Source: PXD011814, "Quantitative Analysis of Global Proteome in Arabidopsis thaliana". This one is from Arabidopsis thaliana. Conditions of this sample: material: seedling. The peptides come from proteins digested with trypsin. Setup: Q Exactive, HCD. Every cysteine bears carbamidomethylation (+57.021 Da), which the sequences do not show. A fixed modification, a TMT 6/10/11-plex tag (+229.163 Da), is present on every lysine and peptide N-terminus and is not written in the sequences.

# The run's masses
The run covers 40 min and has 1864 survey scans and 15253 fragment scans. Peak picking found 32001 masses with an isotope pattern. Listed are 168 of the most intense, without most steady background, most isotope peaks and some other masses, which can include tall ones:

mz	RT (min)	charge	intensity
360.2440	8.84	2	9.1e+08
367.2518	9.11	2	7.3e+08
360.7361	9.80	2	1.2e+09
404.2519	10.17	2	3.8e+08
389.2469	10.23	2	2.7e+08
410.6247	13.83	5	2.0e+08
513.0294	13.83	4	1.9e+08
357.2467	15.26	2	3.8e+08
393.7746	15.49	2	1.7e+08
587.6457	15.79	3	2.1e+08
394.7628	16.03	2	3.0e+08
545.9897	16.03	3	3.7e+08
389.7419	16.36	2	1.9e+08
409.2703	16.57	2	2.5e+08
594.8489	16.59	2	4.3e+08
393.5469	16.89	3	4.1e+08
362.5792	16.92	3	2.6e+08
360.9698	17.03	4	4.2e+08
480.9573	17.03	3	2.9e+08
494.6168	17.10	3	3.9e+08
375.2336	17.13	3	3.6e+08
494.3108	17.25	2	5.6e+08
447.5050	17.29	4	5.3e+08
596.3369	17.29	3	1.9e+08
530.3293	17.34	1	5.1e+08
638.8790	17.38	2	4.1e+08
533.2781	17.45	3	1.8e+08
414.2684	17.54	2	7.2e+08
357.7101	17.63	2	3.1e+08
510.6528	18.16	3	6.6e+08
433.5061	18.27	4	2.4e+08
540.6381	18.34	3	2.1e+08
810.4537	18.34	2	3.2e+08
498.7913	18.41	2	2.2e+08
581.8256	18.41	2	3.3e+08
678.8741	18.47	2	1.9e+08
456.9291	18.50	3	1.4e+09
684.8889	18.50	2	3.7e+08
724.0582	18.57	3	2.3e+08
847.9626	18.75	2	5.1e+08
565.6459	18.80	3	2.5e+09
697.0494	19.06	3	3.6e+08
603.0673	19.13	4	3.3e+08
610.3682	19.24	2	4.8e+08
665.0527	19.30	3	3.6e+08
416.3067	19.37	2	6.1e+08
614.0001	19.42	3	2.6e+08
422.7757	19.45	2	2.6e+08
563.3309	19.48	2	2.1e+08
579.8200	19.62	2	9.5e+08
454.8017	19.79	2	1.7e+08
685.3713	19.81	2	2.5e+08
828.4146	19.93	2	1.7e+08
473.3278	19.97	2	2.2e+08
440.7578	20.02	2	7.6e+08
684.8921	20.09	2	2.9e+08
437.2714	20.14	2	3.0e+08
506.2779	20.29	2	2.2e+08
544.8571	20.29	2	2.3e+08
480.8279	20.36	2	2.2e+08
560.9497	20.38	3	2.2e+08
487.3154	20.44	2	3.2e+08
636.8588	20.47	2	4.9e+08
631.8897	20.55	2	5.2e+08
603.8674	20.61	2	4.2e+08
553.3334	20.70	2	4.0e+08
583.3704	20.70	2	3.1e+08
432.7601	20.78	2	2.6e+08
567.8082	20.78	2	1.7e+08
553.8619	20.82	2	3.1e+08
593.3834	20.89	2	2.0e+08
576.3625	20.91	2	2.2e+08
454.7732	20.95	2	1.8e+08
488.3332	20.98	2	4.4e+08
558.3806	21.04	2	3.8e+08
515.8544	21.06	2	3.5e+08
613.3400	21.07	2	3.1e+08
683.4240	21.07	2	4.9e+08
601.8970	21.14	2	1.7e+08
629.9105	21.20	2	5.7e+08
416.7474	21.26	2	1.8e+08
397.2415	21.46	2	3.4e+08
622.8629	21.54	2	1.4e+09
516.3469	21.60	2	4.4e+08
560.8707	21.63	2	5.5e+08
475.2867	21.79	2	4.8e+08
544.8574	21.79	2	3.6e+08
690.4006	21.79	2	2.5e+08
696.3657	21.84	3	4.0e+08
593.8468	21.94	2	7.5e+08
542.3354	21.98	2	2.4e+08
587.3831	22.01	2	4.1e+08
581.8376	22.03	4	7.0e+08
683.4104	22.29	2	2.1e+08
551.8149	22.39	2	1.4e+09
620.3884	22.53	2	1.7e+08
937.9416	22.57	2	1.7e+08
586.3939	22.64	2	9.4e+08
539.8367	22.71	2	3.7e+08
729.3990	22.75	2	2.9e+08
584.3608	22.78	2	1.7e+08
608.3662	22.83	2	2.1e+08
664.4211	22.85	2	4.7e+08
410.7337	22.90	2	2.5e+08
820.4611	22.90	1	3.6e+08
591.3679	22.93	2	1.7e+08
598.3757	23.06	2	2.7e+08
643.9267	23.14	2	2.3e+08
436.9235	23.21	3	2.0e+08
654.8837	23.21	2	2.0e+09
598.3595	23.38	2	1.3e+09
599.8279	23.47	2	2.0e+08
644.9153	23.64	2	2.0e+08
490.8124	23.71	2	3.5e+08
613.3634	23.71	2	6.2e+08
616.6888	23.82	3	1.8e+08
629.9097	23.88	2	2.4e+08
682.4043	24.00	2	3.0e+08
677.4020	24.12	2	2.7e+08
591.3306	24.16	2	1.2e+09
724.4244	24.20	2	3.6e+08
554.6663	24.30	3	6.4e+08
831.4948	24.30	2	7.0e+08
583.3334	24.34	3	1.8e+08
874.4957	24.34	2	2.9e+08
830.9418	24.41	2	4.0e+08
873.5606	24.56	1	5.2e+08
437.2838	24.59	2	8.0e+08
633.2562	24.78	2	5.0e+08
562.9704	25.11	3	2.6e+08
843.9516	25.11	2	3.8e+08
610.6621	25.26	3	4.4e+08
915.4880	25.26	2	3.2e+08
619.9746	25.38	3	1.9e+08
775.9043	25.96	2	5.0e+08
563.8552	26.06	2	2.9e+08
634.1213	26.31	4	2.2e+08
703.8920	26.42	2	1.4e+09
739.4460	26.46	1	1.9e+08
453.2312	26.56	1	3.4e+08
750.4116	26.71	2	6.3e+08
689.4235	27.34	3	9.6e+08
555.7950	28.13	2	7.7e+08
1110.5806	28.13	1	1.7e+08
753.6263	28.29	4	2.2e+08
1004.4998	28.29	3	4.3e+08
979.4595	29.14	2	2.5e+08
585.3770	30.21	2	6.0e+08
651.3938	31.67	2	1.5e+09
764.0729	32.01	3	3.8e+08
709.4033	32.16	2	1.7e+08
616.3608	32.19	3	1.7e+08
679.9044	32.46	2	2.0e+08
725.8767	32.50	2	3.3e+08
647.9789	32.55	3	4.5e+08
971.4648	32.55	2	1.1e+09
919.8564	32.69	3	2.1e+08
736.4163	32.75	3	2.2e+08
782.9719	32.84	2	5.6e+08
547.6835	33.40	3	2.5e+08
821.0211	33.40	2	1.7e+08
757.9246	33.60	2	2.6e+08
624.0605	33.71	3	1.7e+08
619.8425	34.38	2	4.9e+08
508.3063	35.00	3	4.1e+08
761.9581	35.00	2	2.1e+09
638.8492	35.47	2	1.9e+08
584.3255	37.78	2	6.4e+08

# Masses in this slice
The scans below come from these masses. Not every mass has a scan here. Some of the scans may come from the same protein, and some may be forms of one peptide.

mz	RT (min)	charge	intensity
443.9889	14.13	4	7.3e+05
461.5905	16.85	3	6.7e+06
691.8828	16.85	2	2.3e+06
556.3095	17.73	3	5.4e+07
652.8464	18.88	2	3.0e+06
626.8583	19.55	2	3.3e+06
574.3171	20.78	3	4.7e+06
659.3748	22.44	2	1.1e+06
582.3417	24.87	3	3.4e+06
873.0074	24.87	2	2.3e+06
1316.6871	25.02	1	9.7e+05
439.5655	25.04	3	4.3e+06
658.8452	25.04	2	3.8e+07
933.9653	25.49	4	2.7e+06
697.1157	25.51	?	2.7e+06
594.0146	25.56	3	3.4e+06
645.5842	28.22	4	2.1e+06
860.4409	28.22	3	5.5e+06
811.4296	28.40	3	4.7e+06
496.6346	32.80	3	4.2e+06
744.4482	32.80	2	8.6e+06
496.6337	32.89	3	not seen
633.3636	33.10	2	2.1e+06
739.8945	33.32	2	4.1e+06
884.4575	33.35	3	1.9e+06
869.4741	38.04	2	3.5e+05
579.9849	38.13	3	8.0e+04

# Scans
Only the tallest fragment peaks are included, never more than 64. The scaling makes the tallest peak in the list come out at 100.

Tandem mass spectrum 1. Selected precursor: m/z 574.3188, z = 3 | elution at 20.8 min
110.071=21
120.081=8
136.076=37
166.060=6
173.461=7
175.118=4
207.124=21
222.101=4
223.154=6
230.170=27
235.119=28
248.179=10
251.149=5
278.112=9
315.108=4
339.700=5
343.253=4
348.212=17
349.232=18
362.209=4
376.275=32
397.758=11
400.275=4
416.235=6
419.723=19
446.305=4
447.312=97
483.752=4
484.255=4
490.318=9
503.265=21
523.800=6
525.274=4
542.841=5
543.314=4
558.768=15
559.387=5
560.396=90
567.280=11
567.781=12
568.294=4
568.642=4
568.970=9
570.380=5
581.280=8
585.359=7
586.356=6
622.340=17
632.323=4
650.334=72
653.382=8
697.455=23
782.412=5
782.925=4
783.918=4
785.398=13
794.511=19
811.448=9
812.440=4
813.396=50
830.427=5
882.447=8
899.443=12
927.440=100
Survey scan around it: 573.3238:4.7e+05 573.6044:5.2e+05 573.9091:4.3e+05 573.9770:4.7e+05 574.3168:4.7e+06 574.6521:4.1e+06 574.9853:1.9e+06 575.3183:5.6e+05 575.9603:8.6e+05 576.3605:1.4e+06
Suggested sequence: GESFYNPHIAK
P(correct): 0.99
Competing matches: nothing close
From: Arginine--tRNA ligase, chloroplastic/mitochondrial (EMB1027, O23247)
Annotation:
y1	376.275
y2	447.312
y3	560.396
y4	697.455
y4^2	349.232
y5	794.511
y5^2	397.758
b2	416.235
b3	503.265
b4	650.334
b5	813.396
b6	927.440
b8^2	581.280
b4-H2O	632.323
a4	622.340
a5	785.398
a6	899.443
p-NH3^3	568.642
int PH-CO	207.124
int HI-CO	223.154
int PH	235.119
int HI	251.149
int YN	278.112
imm H	110.071
imm F	120.081
imm Y	136.076
whole tag	230.170

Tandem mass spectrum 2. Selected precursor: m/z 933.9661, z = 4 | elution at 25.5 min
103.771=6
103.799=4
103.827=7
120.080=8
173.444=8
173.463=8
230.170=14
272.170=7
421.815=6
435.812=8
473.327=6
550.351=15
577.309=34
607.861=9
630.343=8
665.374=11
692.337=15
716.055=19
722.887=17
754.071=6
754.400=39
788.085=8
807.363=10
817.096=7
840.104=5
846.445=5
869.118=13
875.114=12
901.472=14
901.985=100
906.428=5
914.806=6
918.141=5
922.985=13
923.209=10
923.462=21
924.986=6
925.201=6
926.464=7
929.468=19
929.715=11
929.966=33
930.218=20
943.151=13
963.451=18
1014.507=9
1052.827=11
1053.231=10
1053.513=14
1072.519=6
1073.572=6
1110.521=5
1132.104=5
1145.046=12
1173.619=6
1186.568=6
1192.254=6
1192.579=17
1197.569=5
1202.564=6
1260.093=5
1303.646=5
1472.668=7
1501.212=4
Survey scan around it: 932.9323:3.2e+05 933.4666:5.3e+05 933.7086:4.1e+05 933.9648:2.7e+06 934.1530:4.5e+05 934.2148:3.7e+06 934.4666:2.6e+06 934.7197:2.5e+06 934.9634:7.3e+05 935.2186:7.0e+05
Suggested sequence: KLGLGGDDDDTKQDDTSSSFGVDDGFTPR
P(correct): 0.99
Competing matches: nothing close
From: Probable methyltransferase PMT3 (At4g14360, Q93YV7)
Annotation:
y2	272.170
y5	577.309
y6	692.337
y7	807.363
y8	906.428
y9	963.451
y10	1110.521
y11	1197.569
y14	1472.668
y19^2	1145.046
y20^2	1202.564
b4^2	435.812
b7^2	550.351
b8^2	607.861
b9^2	665.374
b10^2	722.887
b14^2	1073.572
b14^3	716.055
b15^3	754.400
b16^3	788.085
b17^3	817.096
b19^3	875.114
b21^3	943.151
b23^3	1014.507
b19-NH3^2	1303.646
p-H2O^4	929.468
p-NH3^4	929.715
imm F	120.080
whole tag	230.170
p-NH3^4+i	929.966
p-NH3^4+2i	930.218

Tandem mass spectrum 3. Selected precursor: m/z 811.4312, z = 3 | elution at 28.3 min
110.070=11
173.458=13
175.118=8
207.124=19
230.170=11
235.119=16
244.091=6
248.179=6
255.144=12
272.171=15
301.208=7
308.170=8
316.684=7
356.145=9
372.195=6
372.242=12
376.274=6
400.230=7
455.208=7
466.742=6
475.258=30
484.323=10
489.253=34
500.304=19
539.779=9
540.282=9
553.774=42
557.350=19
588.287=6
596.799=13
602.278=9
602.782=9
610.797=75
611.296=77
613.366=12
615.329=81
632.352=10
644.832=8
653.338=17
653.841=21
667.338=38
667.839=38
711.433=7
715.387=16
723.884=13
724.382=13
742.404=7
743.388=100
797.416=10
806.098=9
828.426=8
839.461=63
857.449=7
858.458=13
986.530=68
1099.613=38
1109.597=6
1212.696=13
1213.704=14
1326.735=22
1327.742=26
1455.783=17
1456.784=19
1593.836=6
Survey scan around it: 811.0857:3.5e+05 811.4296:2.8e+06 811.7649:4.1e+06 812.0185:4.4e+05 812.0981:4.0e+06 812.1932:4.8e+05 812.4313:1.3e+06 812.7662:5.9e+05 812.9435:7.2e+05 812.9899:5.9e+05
Suggested sequence: AAQDQPHENLIFPEEVLPR
P(correct): 0.99
Competing matches: nothing close
From: Photosystem II D2 protein (psbD, P56761)
Annotation:
y1	175.118
y2	272.171
y4	484.323
y5	613.366
y6	742.404
y7	839.461
y8	986.530
y9	1099.613
y10	1212.696
y11	1326.735
y12	1455.783
b1	301.208
b2	372.242
b3	500.304
b4	615.329
b5	743.388
b7^2	489.253
b8^2	553.774
b9^2	610.797
b10^2	667.338
b11^2	723.884
b12^2	797.416
y2-NH3	255.144
b9-NH3^2	602.278
int PH-CO	207.124
int PH	235.119
int QD	244.091
int PEE	356.145
imm H	110.070
whole tag	230.170
b9-NH3^2+i	602.782
b9^2+i	611.296
b10^2+i	667.839
b11^2+i	724.382
y10+i	1213.704
y11+i	1327.742
y12+i	1456.784

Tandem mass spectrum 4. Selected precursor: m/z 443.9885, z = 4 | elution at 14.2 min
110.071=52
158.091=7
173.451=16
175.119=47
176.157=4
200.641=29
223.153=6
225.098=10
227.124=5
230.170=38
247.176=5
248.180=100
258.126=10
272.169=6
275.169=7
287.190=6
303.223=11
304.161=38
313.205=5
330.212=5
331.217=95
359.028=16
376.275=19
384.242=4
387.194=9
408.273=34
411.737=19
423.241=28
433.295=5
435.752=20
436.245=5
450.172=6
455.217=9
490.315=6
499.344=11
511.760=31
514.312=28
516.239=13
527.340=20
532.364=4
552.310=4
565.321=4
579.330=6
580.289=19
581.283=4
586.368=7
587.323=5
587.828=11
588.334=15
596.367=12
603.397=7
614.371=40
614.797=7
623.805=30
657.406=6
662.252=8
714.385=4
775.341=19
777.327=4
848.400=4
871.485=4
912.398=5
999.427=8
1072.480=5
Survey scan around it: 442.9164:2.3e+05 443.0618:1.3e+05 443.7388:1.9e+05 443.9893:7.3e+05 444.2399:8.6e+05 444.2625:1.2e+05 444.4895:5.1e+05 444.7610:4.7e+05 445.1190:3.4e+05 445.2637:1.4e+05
Suggested sequence: not identified

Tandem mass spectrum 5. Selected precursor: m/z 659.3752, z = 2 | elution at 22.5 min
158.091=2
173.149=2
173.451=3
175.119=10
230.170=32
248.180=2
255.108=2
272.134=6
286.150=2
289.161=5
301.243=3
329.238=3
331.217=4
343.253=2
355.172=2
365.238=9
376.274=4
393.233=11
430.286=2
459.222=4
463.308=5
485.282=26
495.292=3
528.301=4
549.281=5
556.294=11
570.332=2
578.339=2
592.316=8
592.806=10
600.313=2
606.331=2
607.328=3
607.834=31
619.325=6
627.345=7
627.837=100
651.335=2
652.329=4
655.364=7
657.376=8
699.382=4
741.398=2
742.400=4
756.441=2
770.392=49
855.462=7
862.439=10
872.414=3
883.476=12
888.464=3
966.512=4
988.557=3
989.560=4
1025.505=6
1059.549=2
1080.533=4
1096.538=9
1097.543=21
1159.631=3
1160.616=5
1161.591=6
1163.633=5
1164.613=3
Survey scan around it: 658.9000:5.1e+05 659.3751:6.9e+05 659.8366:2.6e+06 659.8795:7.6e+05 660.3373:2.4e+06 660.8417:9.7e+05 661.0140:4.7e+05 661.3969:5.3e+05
Suggested sequence: TVFYDSK
P(correct): 0.90
Competing matches: nothing close
From: Peptidyl-prolyl cis-trans isomerase PASTICCINO1 (PAS1, Q7DMA9)
Annotation:
y1	376.274
y2	463.308
y3	578.339
y4	741.398
y5	888.464
b1	331.217
b2	430.286
b5	855.462
whole tag	230.170

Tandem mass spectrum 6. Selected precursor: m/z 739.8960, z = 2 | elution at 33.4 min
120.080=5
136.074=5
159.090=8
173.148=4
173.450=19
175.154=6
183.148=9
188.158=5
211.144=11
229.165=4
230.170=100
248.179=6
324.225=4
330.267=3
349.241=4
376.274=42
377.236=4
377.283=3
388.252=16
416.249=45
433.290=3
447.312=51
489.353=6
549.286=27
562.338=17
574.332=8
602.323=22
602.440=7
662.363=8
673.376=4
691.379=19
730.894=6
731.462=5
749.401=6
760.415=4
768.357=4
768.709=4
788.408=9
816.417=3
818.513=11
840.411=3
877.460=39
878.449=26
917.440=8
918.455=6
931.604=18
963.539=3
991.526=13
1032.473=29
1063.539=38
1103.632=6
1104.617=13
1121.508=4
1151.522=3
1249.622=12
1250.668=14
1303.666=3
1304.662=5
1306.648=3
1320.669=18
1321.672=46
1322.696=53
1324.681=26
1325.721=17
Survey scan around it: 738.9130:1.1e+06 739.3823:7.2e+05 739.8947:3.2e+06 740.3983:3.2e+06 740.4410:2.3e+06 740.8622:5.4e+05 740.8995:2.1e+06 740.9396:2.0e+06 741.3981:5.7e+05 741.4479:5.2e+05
Suggested sequence: WWWEDAK
P(correct): 0.99
Competing matches: nothing close
From: 5'-adenylylsulfate reductase 2, chloroplastic (APR2, P92981) (or a close relative)
Annotation:
y1	376.274
y2	447.312
y3	562.338
y4	691.379
y5	877.460
y6	1063.539
b1	416.249
b2	602.323
b3	788.408
b4	917.440
b5	1032.473
y4-H2O	673.376
a1	388.252
a2	574.332
a3	760.415
p-H2O^2	730.894
imm W	159.090
whole tag	230.170
Apparently also in the isolation window: FGDISELIK (2+, m/z 740.44): b3 549.286, y3 602.440, b5 749.401, y5 818.513, y6 931.604, b7 991.526, b8 1104.617

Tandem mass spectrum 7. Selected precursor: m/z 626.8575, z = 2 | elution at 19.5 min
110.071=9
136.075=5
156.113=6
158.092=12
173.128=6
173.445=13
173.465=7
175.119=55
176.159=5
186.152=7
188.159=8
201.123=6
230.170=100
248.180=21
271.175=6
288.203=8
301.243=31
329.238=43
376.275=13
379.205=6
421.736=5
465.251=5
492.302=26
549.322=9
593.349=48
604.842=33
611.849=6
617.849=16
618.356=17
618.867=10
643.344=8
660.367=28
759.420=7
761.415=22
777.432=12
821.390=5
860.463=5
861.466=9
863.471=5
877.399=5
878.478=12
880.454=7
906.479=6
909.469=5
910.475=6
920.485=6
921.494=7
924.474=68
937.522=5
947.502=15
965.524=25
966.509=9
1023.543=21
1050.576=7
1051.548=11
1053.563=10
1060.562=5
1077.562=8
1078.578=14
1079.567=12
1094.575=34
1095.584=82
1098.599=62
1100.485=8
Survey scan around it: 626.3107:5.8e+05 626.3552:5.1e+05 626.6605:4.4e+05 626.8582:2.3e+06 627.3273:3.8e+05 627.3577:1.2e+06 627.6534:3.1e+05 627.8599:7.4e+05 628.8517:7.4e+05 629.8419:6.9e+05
Suggested sequence: VYTPSTSLR
P(correct): 0.99
Competing matches: nothing close
From: Uncharacterized protein (C24_LOCUS2236, A0A5S9VG21)
Annotation:
y1	175.119
y2	288.203
y6	660.367
y7	761.415
y8	924.474
b1	329.238
b2	492.302
b3	593.349
b5	777.432
b6	878.478
b7	965.524
y1-NH3	158.092
y2-NH3	271.175
y6-NH3	643.344
y8-H2O	906.479
b5-H2O	759.420
b6-H2O	860.463
b7-H2O	947.502
a1	301.243
a7	937.522
p-H2O^2	617.849
int SL-CO	173.128
int SL	201.123
imm Y	136.075
whole tag	230.170
p-H2O^2+i	618.356

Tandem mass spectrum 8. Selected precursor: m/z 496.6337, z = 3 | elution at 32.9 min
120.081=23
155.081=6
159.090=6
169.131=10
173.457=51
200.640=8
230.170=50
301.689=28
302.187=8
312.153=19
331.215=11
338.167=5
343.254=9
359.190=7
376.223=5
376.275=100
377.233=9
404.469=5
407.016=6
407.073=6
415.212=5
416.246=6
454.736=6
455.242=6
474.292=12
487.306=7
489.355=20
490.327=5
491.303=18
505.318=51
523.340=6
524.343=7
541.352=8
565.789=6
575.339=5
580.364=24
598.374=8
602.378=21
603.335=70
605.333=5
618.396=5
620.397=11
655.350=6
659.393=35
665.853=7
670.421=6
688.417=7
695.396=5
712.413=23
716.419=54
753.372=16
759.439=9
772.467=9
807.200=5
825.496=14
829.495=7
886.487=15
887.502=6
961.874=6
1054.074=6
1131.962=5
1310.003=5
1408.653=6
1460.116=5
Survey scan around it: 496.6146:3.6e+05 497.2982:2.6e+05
Suggested sequence: LMELLGPEK
P(correct): 0.99
Competing matches: nothing close
From: Probable zinc metalloprotease EGY1, chloroplastic (EGY1, Q949Y5)
Annotation:
y1	376.275
y2	505.318
y3	602.378
y3^2	301.689
y4	659.393
y5	772.467
b1	343.254
b2	474.292
b3	603.335
b4	716.419
b5	829.495
y2-H2O	487.306
a3	575.339
int GP	155.081
whole tag	230.170

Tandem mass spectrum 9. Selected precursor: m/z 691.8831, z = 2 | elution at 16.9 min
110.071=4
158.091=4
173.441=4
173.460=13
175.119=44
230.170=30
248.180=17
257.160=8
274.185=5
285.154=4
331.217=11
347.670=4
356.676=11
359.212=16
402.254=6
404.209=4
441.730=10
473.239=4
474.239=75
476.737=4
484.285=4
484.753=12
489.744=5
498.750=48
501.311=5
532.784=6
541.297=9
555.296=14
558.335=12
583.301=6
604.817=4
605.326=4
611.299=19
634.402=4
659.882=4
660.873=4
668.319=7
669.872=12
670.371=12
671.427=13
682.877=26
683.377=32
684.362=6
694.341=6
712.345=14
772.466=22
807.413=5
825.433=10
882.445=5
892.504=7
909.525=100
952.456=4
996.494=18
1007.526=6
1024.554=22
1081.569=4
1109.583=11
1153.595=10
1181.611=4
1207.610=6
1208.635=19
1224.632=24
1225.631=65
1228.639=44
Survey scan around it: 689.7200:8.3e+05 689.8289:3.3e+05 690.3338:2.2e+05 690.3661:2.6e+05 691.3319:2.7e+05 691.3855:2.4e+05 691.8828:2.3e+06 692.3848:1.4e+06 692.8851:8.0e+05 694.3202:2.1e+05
Suggested sequence: EDHTIGNIVR
P(correct): 0.99
Competing matches: nothing close
From: DNA-directed RNA polymerases II, IV and V subunit 11 (NRPB11, Q38859)
Annotation:
y1	175.119
y2	274.185
y4	501.311
y5	558.335
y6	671.427
y7	772.466
y8	909.525
y9	1024.554
b1	359.212
b2	474.239
b3	611.299
b4	712.345
b5	825.433
b6	882.445
b6^2	441.730
b7	996.494
b7^2	498.750
b8	1109.583
b8^2	555.296
b9	1208.635
b9^2	604.817
y1-NH3	158.091
y2-NH3	257.160
y4-NH3	484.285
y8-NH3	892.504
y9-NH3	1007.526
b4-H2O	694.341
b5-H2O	807.413
b5-H2O^2	404.209
b7-H2O^2	489.744
a1	331.217
a3	583.301
p-H2O^2	682.877
p-NH3^2	683.377
int IGN	285.154
imm H	110.071
whole tag	230.170

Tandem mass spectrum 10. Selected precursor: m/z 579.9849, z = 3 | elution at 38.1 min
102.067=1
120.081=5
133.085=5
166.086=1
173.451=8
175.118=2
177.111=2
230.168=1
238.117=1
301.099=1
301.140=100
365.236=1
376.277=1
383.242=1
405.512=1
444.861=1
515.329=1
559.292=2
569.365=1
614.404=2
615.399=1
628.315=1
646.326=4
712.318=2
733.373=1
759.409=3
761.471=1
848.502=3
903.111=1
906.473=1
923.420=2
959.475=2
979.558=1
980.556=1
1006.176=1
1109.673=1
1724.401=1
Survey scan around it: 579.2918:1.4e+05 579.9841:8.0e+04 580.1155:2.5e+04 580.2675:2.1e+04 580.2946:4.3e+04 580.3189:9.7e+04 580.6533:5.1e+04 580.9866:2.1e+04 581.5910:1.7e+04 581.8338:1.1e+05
Suggested sequence: DVDSLMSFVNLLR
P(correct): 0.99
Competing matches: nothing close
From: 5'-adenylylsulfate reductase 2, chloroplastic (APR2, P92981)
Annotation:
y1	175.118
y4	515.329
y5	614.404
y6	761.471
y7	848.502
y8	979.558
b3	559.292
b4	646.326
b5	759.409
b4-H2O	628.315
b7-H2O	959.475
imm F	120.081
y8+i	980.556

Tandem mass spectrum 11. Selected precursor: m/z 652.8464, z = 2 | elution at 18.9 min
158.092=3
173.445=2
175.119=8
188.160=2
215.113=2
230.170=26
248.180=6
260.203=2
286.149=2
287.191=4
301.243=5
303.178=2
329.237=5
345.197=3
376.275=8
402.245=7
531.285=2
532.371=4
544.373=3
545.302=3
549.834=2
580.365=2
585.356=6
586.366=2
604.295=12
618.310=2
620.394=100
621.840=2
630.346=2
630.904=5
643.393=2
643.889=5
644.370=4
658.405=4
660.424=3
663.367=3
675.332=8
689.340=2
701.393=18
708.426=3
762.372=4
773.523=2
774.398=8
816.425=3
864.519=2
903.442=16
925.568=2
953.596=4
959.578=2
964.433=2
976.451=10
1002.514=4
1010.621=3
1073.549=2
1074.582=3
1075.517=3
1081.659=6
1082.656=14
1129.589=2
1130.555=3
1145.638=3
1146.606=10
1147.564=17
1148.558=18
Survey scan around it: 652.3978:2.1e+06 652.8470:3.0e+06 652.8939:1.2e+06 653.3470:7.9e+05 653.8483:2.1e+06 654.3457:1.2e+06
Suggested sequence: VCDAVEVAGR
P(correct): 0.99
Competing matches: nothing close
From: Senescence/dehydration-associated protein At4g35985, chloroplastic (P85, F4JNX2) (or a close relative)
Annotation:
y1	175.119
y3	303.178
y4	402.245
y5	531.285
y7	701.393
y8	816.425
y9	976.451
b1	329.237
b3	604.295
b4	675.332
b5	774.398
b6	903.442
b7	1002.514
b8	1073.549
y1-NH3	158.092
y2-NH3	215.113
y3-NH3	286.149
a1	301.243
whole tag	230.170

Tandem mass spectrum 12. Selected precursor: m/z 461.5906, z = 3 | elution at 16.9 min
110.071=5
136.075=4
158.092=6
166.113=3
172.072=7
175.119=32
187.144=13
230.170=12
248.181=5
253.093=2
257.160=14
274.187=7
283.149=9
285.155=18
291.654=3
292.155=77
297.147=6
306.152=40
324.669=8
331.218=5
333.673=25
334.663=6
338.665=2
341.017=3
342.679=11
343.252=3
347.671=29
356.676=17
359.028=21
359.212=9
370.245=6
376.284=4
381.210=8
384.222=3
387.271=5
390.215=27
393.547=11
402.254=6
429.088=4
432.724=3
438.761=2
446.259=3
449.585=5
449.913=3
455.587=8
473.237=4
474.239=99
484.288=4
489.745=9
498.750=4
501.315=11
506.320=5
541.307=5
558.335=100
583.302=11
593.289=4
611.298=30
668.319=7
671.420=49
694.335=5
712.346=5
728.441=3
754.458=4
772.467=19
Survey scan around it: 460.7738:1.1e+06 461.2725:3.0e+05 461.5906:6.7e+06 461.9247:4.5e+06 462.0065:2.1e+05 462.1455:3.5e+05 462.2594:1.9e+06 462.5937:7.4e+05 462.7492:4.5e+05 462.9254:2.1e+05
The same neutral mass as scan 9, at another charge and at about the same time. Shared peaks include that scan's b4, b7^2, y1, y2, y4, y5, y6 and y7.
Suggested sequence: EDHTIGNIVR
P(correct): 0.99
Competing matches: nothing close
From: DNA-directed RNA polymerases II, IV and V subunit 11 (NRPB11, Q38859)
Annotation:
y1	175.119
y2	274.187
y3	387.271
y4	501.315
y5	558.335
y6	671.420
y7	772.467
b1	359.212
b2	474.239
b3	611.298
b3^2	306.152
b4	712.346
b4^2	356.676
b7^2	498.750
y1-NH3	158.092
y2-NH3	257.160
y3-NH3	370.245
y4-NH3	484.288
y5-NH3	541.307
y7-H2O	754.458
y8-H2O^2	446.259
b3-H2O	593.289
b3-H2O^2	297.147
b4-H2O	694.335
b4-H2O^2	347.671
b6-H2O^2	432.724
b7-H2O^2	489.745
a1	331.218
a3	583.302
p-H2O^3	455.587
int GN	172.072
int DH	253.093
int IGN	285.155
int GNIV	384.222
imm H	110.071
whole tag	230.170

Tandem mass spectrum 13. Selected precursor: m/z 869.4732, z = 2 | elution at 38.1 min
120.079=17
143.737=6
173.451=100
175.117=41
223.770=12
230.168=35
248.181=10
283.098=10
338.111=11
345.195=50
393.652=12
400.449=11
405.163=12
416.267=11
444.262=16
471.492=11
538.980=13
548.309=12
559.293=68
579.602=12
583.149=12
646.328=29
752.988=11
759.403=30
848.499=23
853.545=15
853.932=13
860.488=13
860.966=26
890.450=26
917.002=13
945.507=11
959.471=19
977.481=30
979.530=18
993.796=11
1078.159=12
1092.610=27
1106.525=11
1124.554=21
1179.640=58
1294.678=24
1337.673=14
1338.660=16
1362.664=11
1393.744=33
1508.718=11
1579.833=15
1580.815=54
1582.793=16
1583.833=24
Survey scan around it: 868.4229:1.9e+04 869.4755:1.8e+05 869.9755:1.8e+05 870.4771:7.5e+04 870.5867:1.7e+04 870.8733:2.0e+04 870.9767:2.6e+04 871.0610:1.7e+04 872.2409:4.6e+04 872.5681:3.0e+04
Same neutral mass as scan 10, in a different charge state and at about the same time. Recurring here: scan 10's b3, b4, b5, y1 and y7.
Suggested sequence: DVDSLMSFVNLLR
P(correct): 0.99
Competing matches: nothing close
From: 5'-adenylylsulfate reductase 2, chloroplastic (APR2, P92981)
Annotation:
y1	175.117
y7	848.499
y8	979.530
y9	1092.610
y10	1179.640
y11	1294.678
y12	1393.744
b1	345.195
b2	444.262
b3	559.293
b4	646.328
b5	759.403
b6	890.450
b7	977.481
b8	1124.554
b10	1337.673
b7-H2O	959.471
b8-H2O	1106.525
a2	416.267
p-NH3^2	860.966
imm F	120.079
whole tag	230.168

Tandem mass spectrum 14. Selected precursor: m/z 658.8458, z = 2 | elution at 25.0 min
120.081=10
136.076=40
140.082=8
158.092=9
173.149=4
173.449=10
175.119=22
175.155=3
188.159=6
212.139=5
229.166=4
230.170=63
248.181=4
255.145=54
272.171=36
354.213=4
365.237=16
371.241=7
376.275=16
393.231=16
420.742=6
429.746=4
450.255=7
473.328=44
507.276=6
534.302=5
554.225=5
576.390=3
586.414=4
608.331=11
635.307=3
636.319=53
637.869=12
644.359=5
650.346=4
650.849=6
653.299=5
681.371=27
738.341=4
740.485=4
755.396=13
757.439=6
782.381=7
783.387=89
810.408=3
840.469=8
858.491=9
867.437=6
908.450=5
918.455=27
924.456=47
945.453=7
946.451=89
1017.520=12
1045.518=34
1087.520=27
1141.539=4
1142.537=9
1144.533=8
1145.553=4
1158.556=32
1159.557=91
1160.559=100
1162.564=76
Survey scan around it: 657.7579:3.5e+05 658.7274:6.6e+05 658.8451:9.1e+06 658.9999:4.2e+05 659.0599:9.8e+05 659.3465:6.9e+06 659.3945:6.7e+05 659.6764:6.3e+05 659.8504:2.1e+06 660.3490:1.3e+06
Suggested sequence: YGGEFYVPR
P(correct): 0.99
Competing matches: nothing close
From: Lipoxygenase 2, chloroplastic (LOX2, P38418)
Annotation:
y1	175.119
y2	272.171
y3	371.241
y4	534.302
y5	681.371
y6	810.408
y7	867.437
y8	924.456
b1	393.231
b2	450.255
b3	507.276
b4	636.319
b5	783.387
b6	946.451
b7	1045.518
y1-NH3	158.092
y2-NH3	255.145
y3-NH3	354.213
a1	365.237
a5	755.396
a6	918.455
a7	1017.520
imm F	120.081
imm Y	136.076
whole tag	230.170

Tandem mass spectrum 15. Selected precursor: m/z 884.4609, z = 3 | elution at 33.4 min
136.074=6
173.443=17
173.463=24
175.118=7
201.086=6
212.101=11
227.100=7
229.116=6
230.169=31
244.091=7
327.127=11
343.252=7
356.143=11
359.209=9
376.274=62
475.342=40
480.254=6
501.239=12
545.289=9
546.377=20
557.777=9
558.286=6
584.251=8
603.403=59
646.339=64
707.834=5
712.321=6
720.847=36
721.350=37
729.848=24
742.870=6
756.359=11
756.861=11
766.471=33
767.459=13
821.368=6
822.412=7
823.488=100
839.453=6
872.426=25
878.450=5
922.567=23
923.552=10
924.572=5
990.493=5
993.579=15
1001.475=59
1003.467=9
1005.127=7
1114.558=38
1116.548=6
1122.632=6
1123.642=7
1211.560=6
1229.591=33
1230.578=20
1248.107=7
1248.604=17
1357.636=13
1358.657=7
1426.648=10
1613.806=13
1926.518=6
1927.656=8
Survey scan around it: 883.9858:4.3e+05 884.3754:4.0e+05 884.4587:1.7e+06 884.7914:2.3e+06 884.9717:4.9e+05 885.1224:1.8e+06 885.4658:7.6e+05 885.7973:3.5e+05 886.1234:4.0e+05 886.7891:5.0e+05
Suggested sequence: EWTPEELDQTAEAVGYGAVK
P(correct): 0.99
Competing matches: nothing close
From: Arginine--tRNA ligase, chloroplastic/mitochondrial (EMB1027, O23247)
Annotation:
y1	376.274
y2	475.342
y3	546.377
y4	603.403
y5	766.471
y6	823.488
y7	922.567
y8	993.579
y9	1122.632
b1	359.209
b2	545.289
b3	646.339
b5	872.426
b6	1001.475
b7	1114.558
b8	1229.591
b9	1357.636
b8-H2O	1211.560
p-H2O^3	878.450
int AE	201.086
int PE	227.100
int LD	229.116
int DQ	244.091
int PEE	356.143
int PEELD	584.251
imm Y	136.074
whole tag	230.169
y9+i	1123.642

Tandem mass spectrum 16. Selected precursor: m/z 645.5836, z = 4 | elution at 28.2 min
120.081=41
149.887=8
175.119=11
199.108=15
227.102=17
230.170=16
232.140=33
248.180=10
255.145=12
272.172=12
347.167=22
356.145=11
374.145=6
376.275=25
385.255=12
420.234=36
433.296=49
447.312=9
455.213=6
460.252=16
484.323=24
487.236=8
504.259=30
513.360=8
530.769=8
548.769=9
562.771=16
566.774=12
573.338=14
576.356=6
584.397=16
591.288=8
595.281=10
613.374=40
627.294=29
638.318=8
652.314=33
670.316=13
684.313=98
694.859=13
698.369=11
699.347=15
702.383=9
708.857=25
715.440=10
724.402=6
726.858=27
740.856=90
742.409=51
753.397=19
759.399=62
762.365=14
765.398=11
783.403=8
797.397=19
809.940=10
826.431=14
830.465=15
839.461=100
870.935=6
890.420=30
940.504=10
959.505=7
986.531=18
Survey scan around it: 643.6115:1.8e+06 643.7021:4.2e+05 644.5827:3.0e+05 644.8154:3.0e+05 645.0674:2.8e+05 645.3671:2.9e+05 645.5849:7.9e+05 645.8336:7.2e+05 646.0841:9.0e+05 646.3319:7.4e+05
Against scan 3, the neutral mass is about 147.03 Da heavier. Recurring here: scan 3's y1, y2, y4, y6, y7 and y8. Moved by the same mass, divided by the ion's charge: scan 3's b4 to 762.365 (b5 here), b5 to 890.420 (b6 here), b7^2 to 562.771 (b8^2 here), b8^2 to 627.294 (b9^2 here), b9^2 to 684.313 (b10^2 here).
Suggested sequence: M[Oxidation]AAQDQPHENLIFPEEVLPR
P(correct): 0.99
Competing matches: nothing close
From: Photosystem II D2 protein (psbD, P56761)
Annotation:
y1	175.119
y2	272.172
y3	385.255
y4	484.323
y6	742.409
y7	839.461
y7^2	420.234
y8	986.531
b5	762.365
b6	890.420
b8^2	562.771
b9^2	627.294
b10^2	684.313
b11^2	740.856
b12^2	797.397
b13^2	870.935
y2-NH3	255.145
y6-H2O	724.402
b5-CH4SO	698.369
int PE-CO	199.108
int PE	227.102
int PEE	356.145
int PEEV	455.213
int PHENL	591.288
imm F	120.081
whole tag	230.170

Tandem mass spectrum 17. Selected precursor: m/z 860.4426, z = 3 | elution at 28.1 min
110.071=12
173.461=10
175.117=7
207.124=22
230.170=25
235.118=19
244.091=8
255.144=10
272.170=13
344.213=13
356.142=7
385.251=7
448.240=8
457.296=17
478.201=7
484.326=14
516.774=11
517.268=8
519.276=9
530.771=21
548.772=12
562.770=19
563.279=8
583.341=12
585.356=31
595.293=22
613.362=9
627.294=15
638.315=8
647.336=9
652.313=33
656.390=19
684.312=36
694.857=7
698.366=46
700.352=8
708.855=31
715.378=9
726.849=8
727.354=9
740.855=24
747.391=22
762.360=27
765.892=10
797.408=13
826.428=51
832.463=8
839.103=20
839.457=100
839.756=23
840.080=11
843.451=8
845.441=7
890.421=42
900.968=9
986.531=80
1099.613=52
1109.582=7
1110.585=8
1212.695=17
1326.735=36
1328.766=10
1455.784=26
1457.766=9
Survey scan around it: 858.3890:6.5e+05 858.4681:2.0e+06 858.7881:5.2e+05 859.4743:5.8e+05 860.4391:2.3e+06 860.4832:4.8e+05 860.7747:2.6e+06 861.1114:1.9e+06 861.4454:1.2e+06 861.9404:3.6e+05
The same neutral mass as scan 16, in a different charge state and at about the same time. Shared peaks include that scan's b11^2, b12^2, y1, y2, y3, y4, y7 and y8.
Suggested sequence: M[Oxidation]AAQDQPHENLIFPEEVLPR
P(correct): 0.99
Competing matches: nothing close
From: Photosystem II D2 protein (psbD, P56761)
Annotation:
y1	175.117
y2	272.170
y3	385.251
y4	484.326
y5	613.362
y7	839.457
y8	986.531
y9	1099.613
y10	1212.695
y11	1326.735
y12	1455.784
y14^2	845.441
b2	448.240
b3	519.276
b4	647.336
b5	762.360
b6	890.421
b8^2	562.770
b9^2	627.294
b10^2	684.312
b11^2	740.855
b12^2	797.408
y2-NH3	255.144
y15-NH3^2	900.968
b4-CH4SO	583.341
b5-CH4SO	698.366
b6-CH4SO	826.428
p-CH4SO^3	839.103
int PH-CO	207.124
int PH	235.118
int QD	244.091
int PEE	356.142
int DQPH	478.201
imm H	110.071
whole tag	230.170

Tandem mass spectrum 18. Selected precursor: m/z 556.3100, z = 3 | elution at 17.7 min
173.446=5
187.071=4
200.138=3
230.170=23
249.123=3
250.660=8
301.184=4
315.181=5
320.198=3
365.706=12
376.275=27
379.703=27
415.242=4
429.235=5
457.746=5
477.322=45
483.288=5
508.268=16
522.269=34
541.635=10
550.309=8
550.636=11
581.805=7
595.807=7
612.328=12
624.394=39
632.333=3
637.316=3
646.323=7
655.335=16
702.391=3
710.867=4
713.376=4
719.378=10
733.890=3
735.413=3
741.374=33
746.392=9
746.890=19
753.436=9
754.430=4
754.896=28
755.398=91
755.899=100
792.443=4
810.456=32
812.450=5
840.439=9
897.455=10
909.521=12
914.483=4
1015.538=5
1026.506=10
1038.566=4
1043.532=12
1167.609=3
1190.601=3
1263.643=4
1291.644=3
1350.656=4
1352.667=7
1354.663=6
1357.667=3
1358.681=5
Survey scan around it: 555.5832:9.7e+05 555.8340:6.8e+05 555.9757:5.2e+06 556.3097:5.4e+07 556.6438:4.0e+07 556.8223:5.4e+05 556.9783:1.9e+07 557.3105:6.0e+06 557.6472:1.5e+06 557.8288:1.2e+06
Suggested sequence: NREEVGEFTK
P(correct): 0.99
Competing matches: nothing close
From: Lipoxygenase 2, chloroplastic (LOX2, P38418)
Annotation:
y1	376.275
y2	477.322
y3	624.394
y4	753.436
y5	810.456
y6	909.521
y7	1038.566
y8	1167.609
b2^2	250.660
b3^2	315.181
b4^2	379.703
b5^2	429.235
b6	914.483
b6^2	457.746
b7	1043.532
b7^2	522.269
b8	1190.601
b8^2	595.807
b9	1291.644
b9^2	646.323
y5-H2O	792.443
b2-NH3	483.288
b3-NH3	612.328
b4-NH3	741.374
b5-NH3	840.439
b6-NH3	897.455
b7-NH3	1026.506
b9-H2O^2	637.316
a7	1015.538
a9	1263.643
p-H2O^3	550.309
p-NH3^3	550.636
int GE	187.071
int FT	249.123
whole tag	230.170

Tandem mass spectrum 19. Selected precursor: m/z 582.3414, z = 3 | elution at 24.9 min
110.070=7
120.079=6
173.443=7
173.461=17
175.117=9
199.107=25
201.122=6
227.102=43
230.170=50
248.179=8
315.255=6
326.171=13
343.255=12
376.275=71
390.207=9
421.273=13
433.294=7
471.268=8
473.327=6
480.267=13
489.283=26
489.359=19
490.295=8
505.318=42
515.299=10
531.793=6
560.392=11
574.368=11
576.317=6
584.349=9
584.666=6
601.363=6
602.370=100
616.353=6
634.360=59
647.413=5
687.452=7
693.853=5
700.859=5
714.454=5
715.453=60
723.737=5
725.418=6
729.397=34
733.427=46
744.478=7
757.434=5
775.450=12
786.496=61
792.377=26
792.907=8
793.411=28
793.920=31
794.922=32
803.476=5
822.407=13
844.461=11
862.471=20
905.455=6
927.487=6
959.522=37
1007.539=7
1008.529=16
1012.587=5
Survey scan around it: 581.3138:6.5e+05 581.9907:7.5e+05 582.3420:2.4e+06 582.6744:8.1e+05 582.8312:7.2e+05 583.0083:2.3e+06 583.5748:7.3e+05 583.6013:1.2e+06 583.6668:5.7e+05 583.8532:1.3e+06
Suggested sequence: ASTLIAPEVEEK
P(correct): 0.99
Competing matches: nothing close
From: 5'-adenylylsulfate reductase 2, chloroplastic (APR2, P92981)
Annotation:
y1	376.275
y2	505.318
y3	634.360
y4	733.427
y5	862.471
y6	959.522
y6^2	480.267
b3	489.283
b4	602.370
b5	715.453
b6	786.496
b8	1012.587
y3-H2O	616.353
y5-H2O	844.461
int PE-CO	199.107
int PE	227.102
int PEV	326.171
whole tag	230.170

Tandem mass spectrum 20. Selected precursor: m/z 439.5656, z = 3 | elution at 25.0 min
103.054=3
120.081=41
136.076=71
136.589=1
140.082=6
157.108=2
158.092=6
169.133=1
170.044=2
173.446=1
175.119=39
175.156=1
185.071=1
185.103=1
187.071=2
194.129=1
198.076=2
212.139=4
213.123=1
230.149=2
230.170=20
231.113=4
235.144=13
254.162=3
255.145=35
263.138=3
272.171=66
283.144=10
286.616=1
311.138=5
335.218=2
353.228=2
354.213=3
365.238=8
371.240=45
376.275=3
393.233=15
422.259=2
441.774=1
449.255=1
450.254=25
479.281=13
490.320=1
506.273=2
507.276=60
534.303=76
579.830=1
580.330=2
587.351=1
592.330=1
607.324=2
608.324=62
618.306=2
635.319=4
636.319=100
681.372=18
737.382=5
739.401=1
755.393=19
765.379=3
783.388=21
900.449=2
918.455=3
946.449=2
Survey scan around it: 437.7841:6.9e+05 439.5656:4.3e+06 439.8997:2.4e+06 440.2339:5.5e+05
The same neutral mass as scan 14, in a different charge state and at about the same time. Shared peaks include scan 14's b4, b5, b6, y1, y2, y3, y4 and y5.
Suggested sequence: YGGEFYVPR
P(correct): 0.99
Competing matches: nothing close
From: Lipoxygenase 2, chloroplastic (LOX2, P38418)
Annotation:
y1	175.119
y2	272.171
y2^2	136.589
y3	371.240
y4	534.303
y5	681.372
b1	393.233
b2	450.254
b3	507.276
b4	636.319
b5	783.388
b6	946.449
y1-H2O	157.108
y1-NH3	158.092
y2-H2O	254.162
y2-NH3	255.145
y3-H2O	353.228
y3-NH3	354.213
b4-H2O	618.306
b5-H2O	765.379
a1	365.238
a2	422.259
a3	479.281
a4	608.324
a5	755.393
a6	918.455
int GE	187.071
int YV-CO	235.144
int YV	263.138
int FY-CO	283.144
int FY	311.138
imm F	120.081
imm Y	136.076
whole tag	230.170

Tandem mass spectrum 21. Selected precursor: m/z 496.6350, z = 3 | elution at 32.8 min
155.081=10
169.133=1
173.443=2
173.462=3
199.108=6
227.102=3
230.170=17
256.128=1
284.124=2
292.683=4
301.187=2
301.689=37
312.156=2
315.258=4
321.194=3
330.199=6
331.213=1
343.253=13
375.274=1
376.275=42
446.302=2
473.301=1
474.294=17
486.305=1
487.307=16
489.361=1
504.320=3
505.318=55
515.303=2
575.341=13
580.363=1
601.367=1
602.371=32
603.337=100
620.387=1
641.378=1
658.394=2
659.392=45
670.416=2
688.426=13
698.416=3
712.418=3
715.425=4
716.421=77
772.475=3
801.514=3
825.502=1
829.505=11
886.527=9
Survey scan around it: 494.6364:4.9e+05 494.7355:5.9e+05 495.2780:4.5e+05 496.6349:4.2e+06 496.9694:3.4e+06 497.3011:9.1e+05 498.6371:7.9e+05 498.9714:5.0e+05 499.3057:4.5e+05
Same precursor as scan 8 and at about the same time. Recurring here: scan 8's b4, b5, y1, y2, y3, y3^2, y4 and y5.
Suggested sequence: LMELLGPEK
P(correct): 0.99
Competing matches: nothing close
From: Probable zinc metalloprotease EGY1, chloroplastic (EGY1, Q949Y5)
Annotation:
y1	376.275
y2	505.318
y3	602.371
y3^2	301.689
y4	659.392
y4^2	330.199
y5	772.475
b1	343.253
b2	474.294
b3	603.337
b4	716.421
b5	829.505
b6	886.527
y2-H2O	487.307
y3-H2O^2	292.683
y4-H2O	641.378
y4-H2O^2	321.194
b4-H2O	698.416
a1	315.258
a2	446.302
a3	575.341
a4	688.426
a5	801.514
int GP	155.081
int PE-CO	199.108
int PE	227.102
int GPE	284.124
whole tag	230.170

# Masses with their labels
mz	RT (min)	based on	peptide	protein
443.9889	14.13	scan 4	unknown	-
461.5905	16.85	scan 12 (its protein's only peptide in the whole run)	EDHTIGNIVR	NRPB11 (rests on one peptide)
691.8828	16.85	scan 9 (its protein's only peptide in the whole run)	EDHTIGNIVR	NRPB11 (rests on one peptide)
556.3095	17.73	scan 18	NREEVGEFTK	LOX2
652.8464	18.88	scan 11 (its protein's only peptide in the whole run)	VCDAVEVAGR	P85 (or a close relative) (rests on one peptide)
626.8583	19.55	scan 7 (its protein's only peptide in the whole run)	VYTPSTSLR	Uncharacterized protein (A0A5S9VG21) (rests on one peptide)
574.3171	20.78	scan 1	GESFYNPHIAK	EMB1027
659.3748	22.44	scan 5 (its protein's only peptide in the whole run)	TVFYDSK	PAS1 (rests on one peptide)
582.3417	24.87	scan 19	ASTLIAPEVEEK	APR2
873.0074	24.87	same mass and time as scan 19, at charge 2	ASTLIAPEVEEK	APR2
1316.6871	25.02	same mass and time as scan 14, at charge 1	YGGEFYVPR	LOX2
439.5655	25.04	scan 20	YGGEFYVPR	LOX2
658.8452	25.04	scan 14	YGGEFYVPR	LOX2
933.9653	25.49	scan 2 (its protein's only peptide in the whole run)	KLGLGGDDDDTKQDDTSSSFGVDDGFTPR	At4g14360 (rests on one peptide)
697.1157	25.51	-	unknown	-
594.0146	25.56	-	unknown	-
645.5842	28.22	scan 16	M[Oxidation]AAQDQPHENLIFPEEVLPR	psbD
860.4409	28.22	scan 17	M[Oxidation]AAQDQPHENLIFPEEVLPR	psbD
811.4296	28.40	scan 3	AAQDQPHENLIFPEEVLPR	psbD
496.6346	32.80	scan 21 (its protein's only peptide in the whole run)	LMELLGPEK	EGY1 (rests on one peptide)
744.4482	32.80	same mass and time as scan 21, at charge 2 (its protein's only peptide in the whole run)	LMELLGPEK	EGY1 (rests on one peptide)
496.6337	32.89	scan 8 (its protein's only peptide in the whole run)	LMELLGPEK	EGY1 (rests on one peptide)
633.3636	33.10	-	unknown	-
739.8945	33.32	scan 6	WWWEDAK	APR2 (or a close relative)
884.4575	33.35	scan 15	EWTPEELDQTAEAVGYGAVK	EMB1027
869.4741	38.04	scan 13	DVDSLMSFVNLLR	APR2
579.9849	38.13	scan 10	DVDSLMSFVNLLR	APR2

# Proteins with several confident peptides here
- Scans 1 and 15: 2 peptides of Arginine--tRNA ligase, chloroplastic/mitochondrial (EMB1027, O23247). These scans cover residues 324-334 and 478-497 of its 642 residues.
- Scans 3, 16 and 17: 2 peptides of Photosystem II D2 protein (psbD, P56761). These scans cover residues 330-349 of its 353 residues.
- Scans 6, 10, 13 and 19: 3 peptides of 5'-adenylylsulfate reductase 2, chloroplastic (APR2, P92981). These scans cover residues 67-78, 304-310 and 442-454 of its 454 residues. 1 of the peptides could also come from a close relative.
- Scans 14, 18 and 20: 2 peptides of Lipoxygenase 2, chloroplastic (LOX2, P38418). These scans cover residues 227-236 and 291-299 of its 896 residues.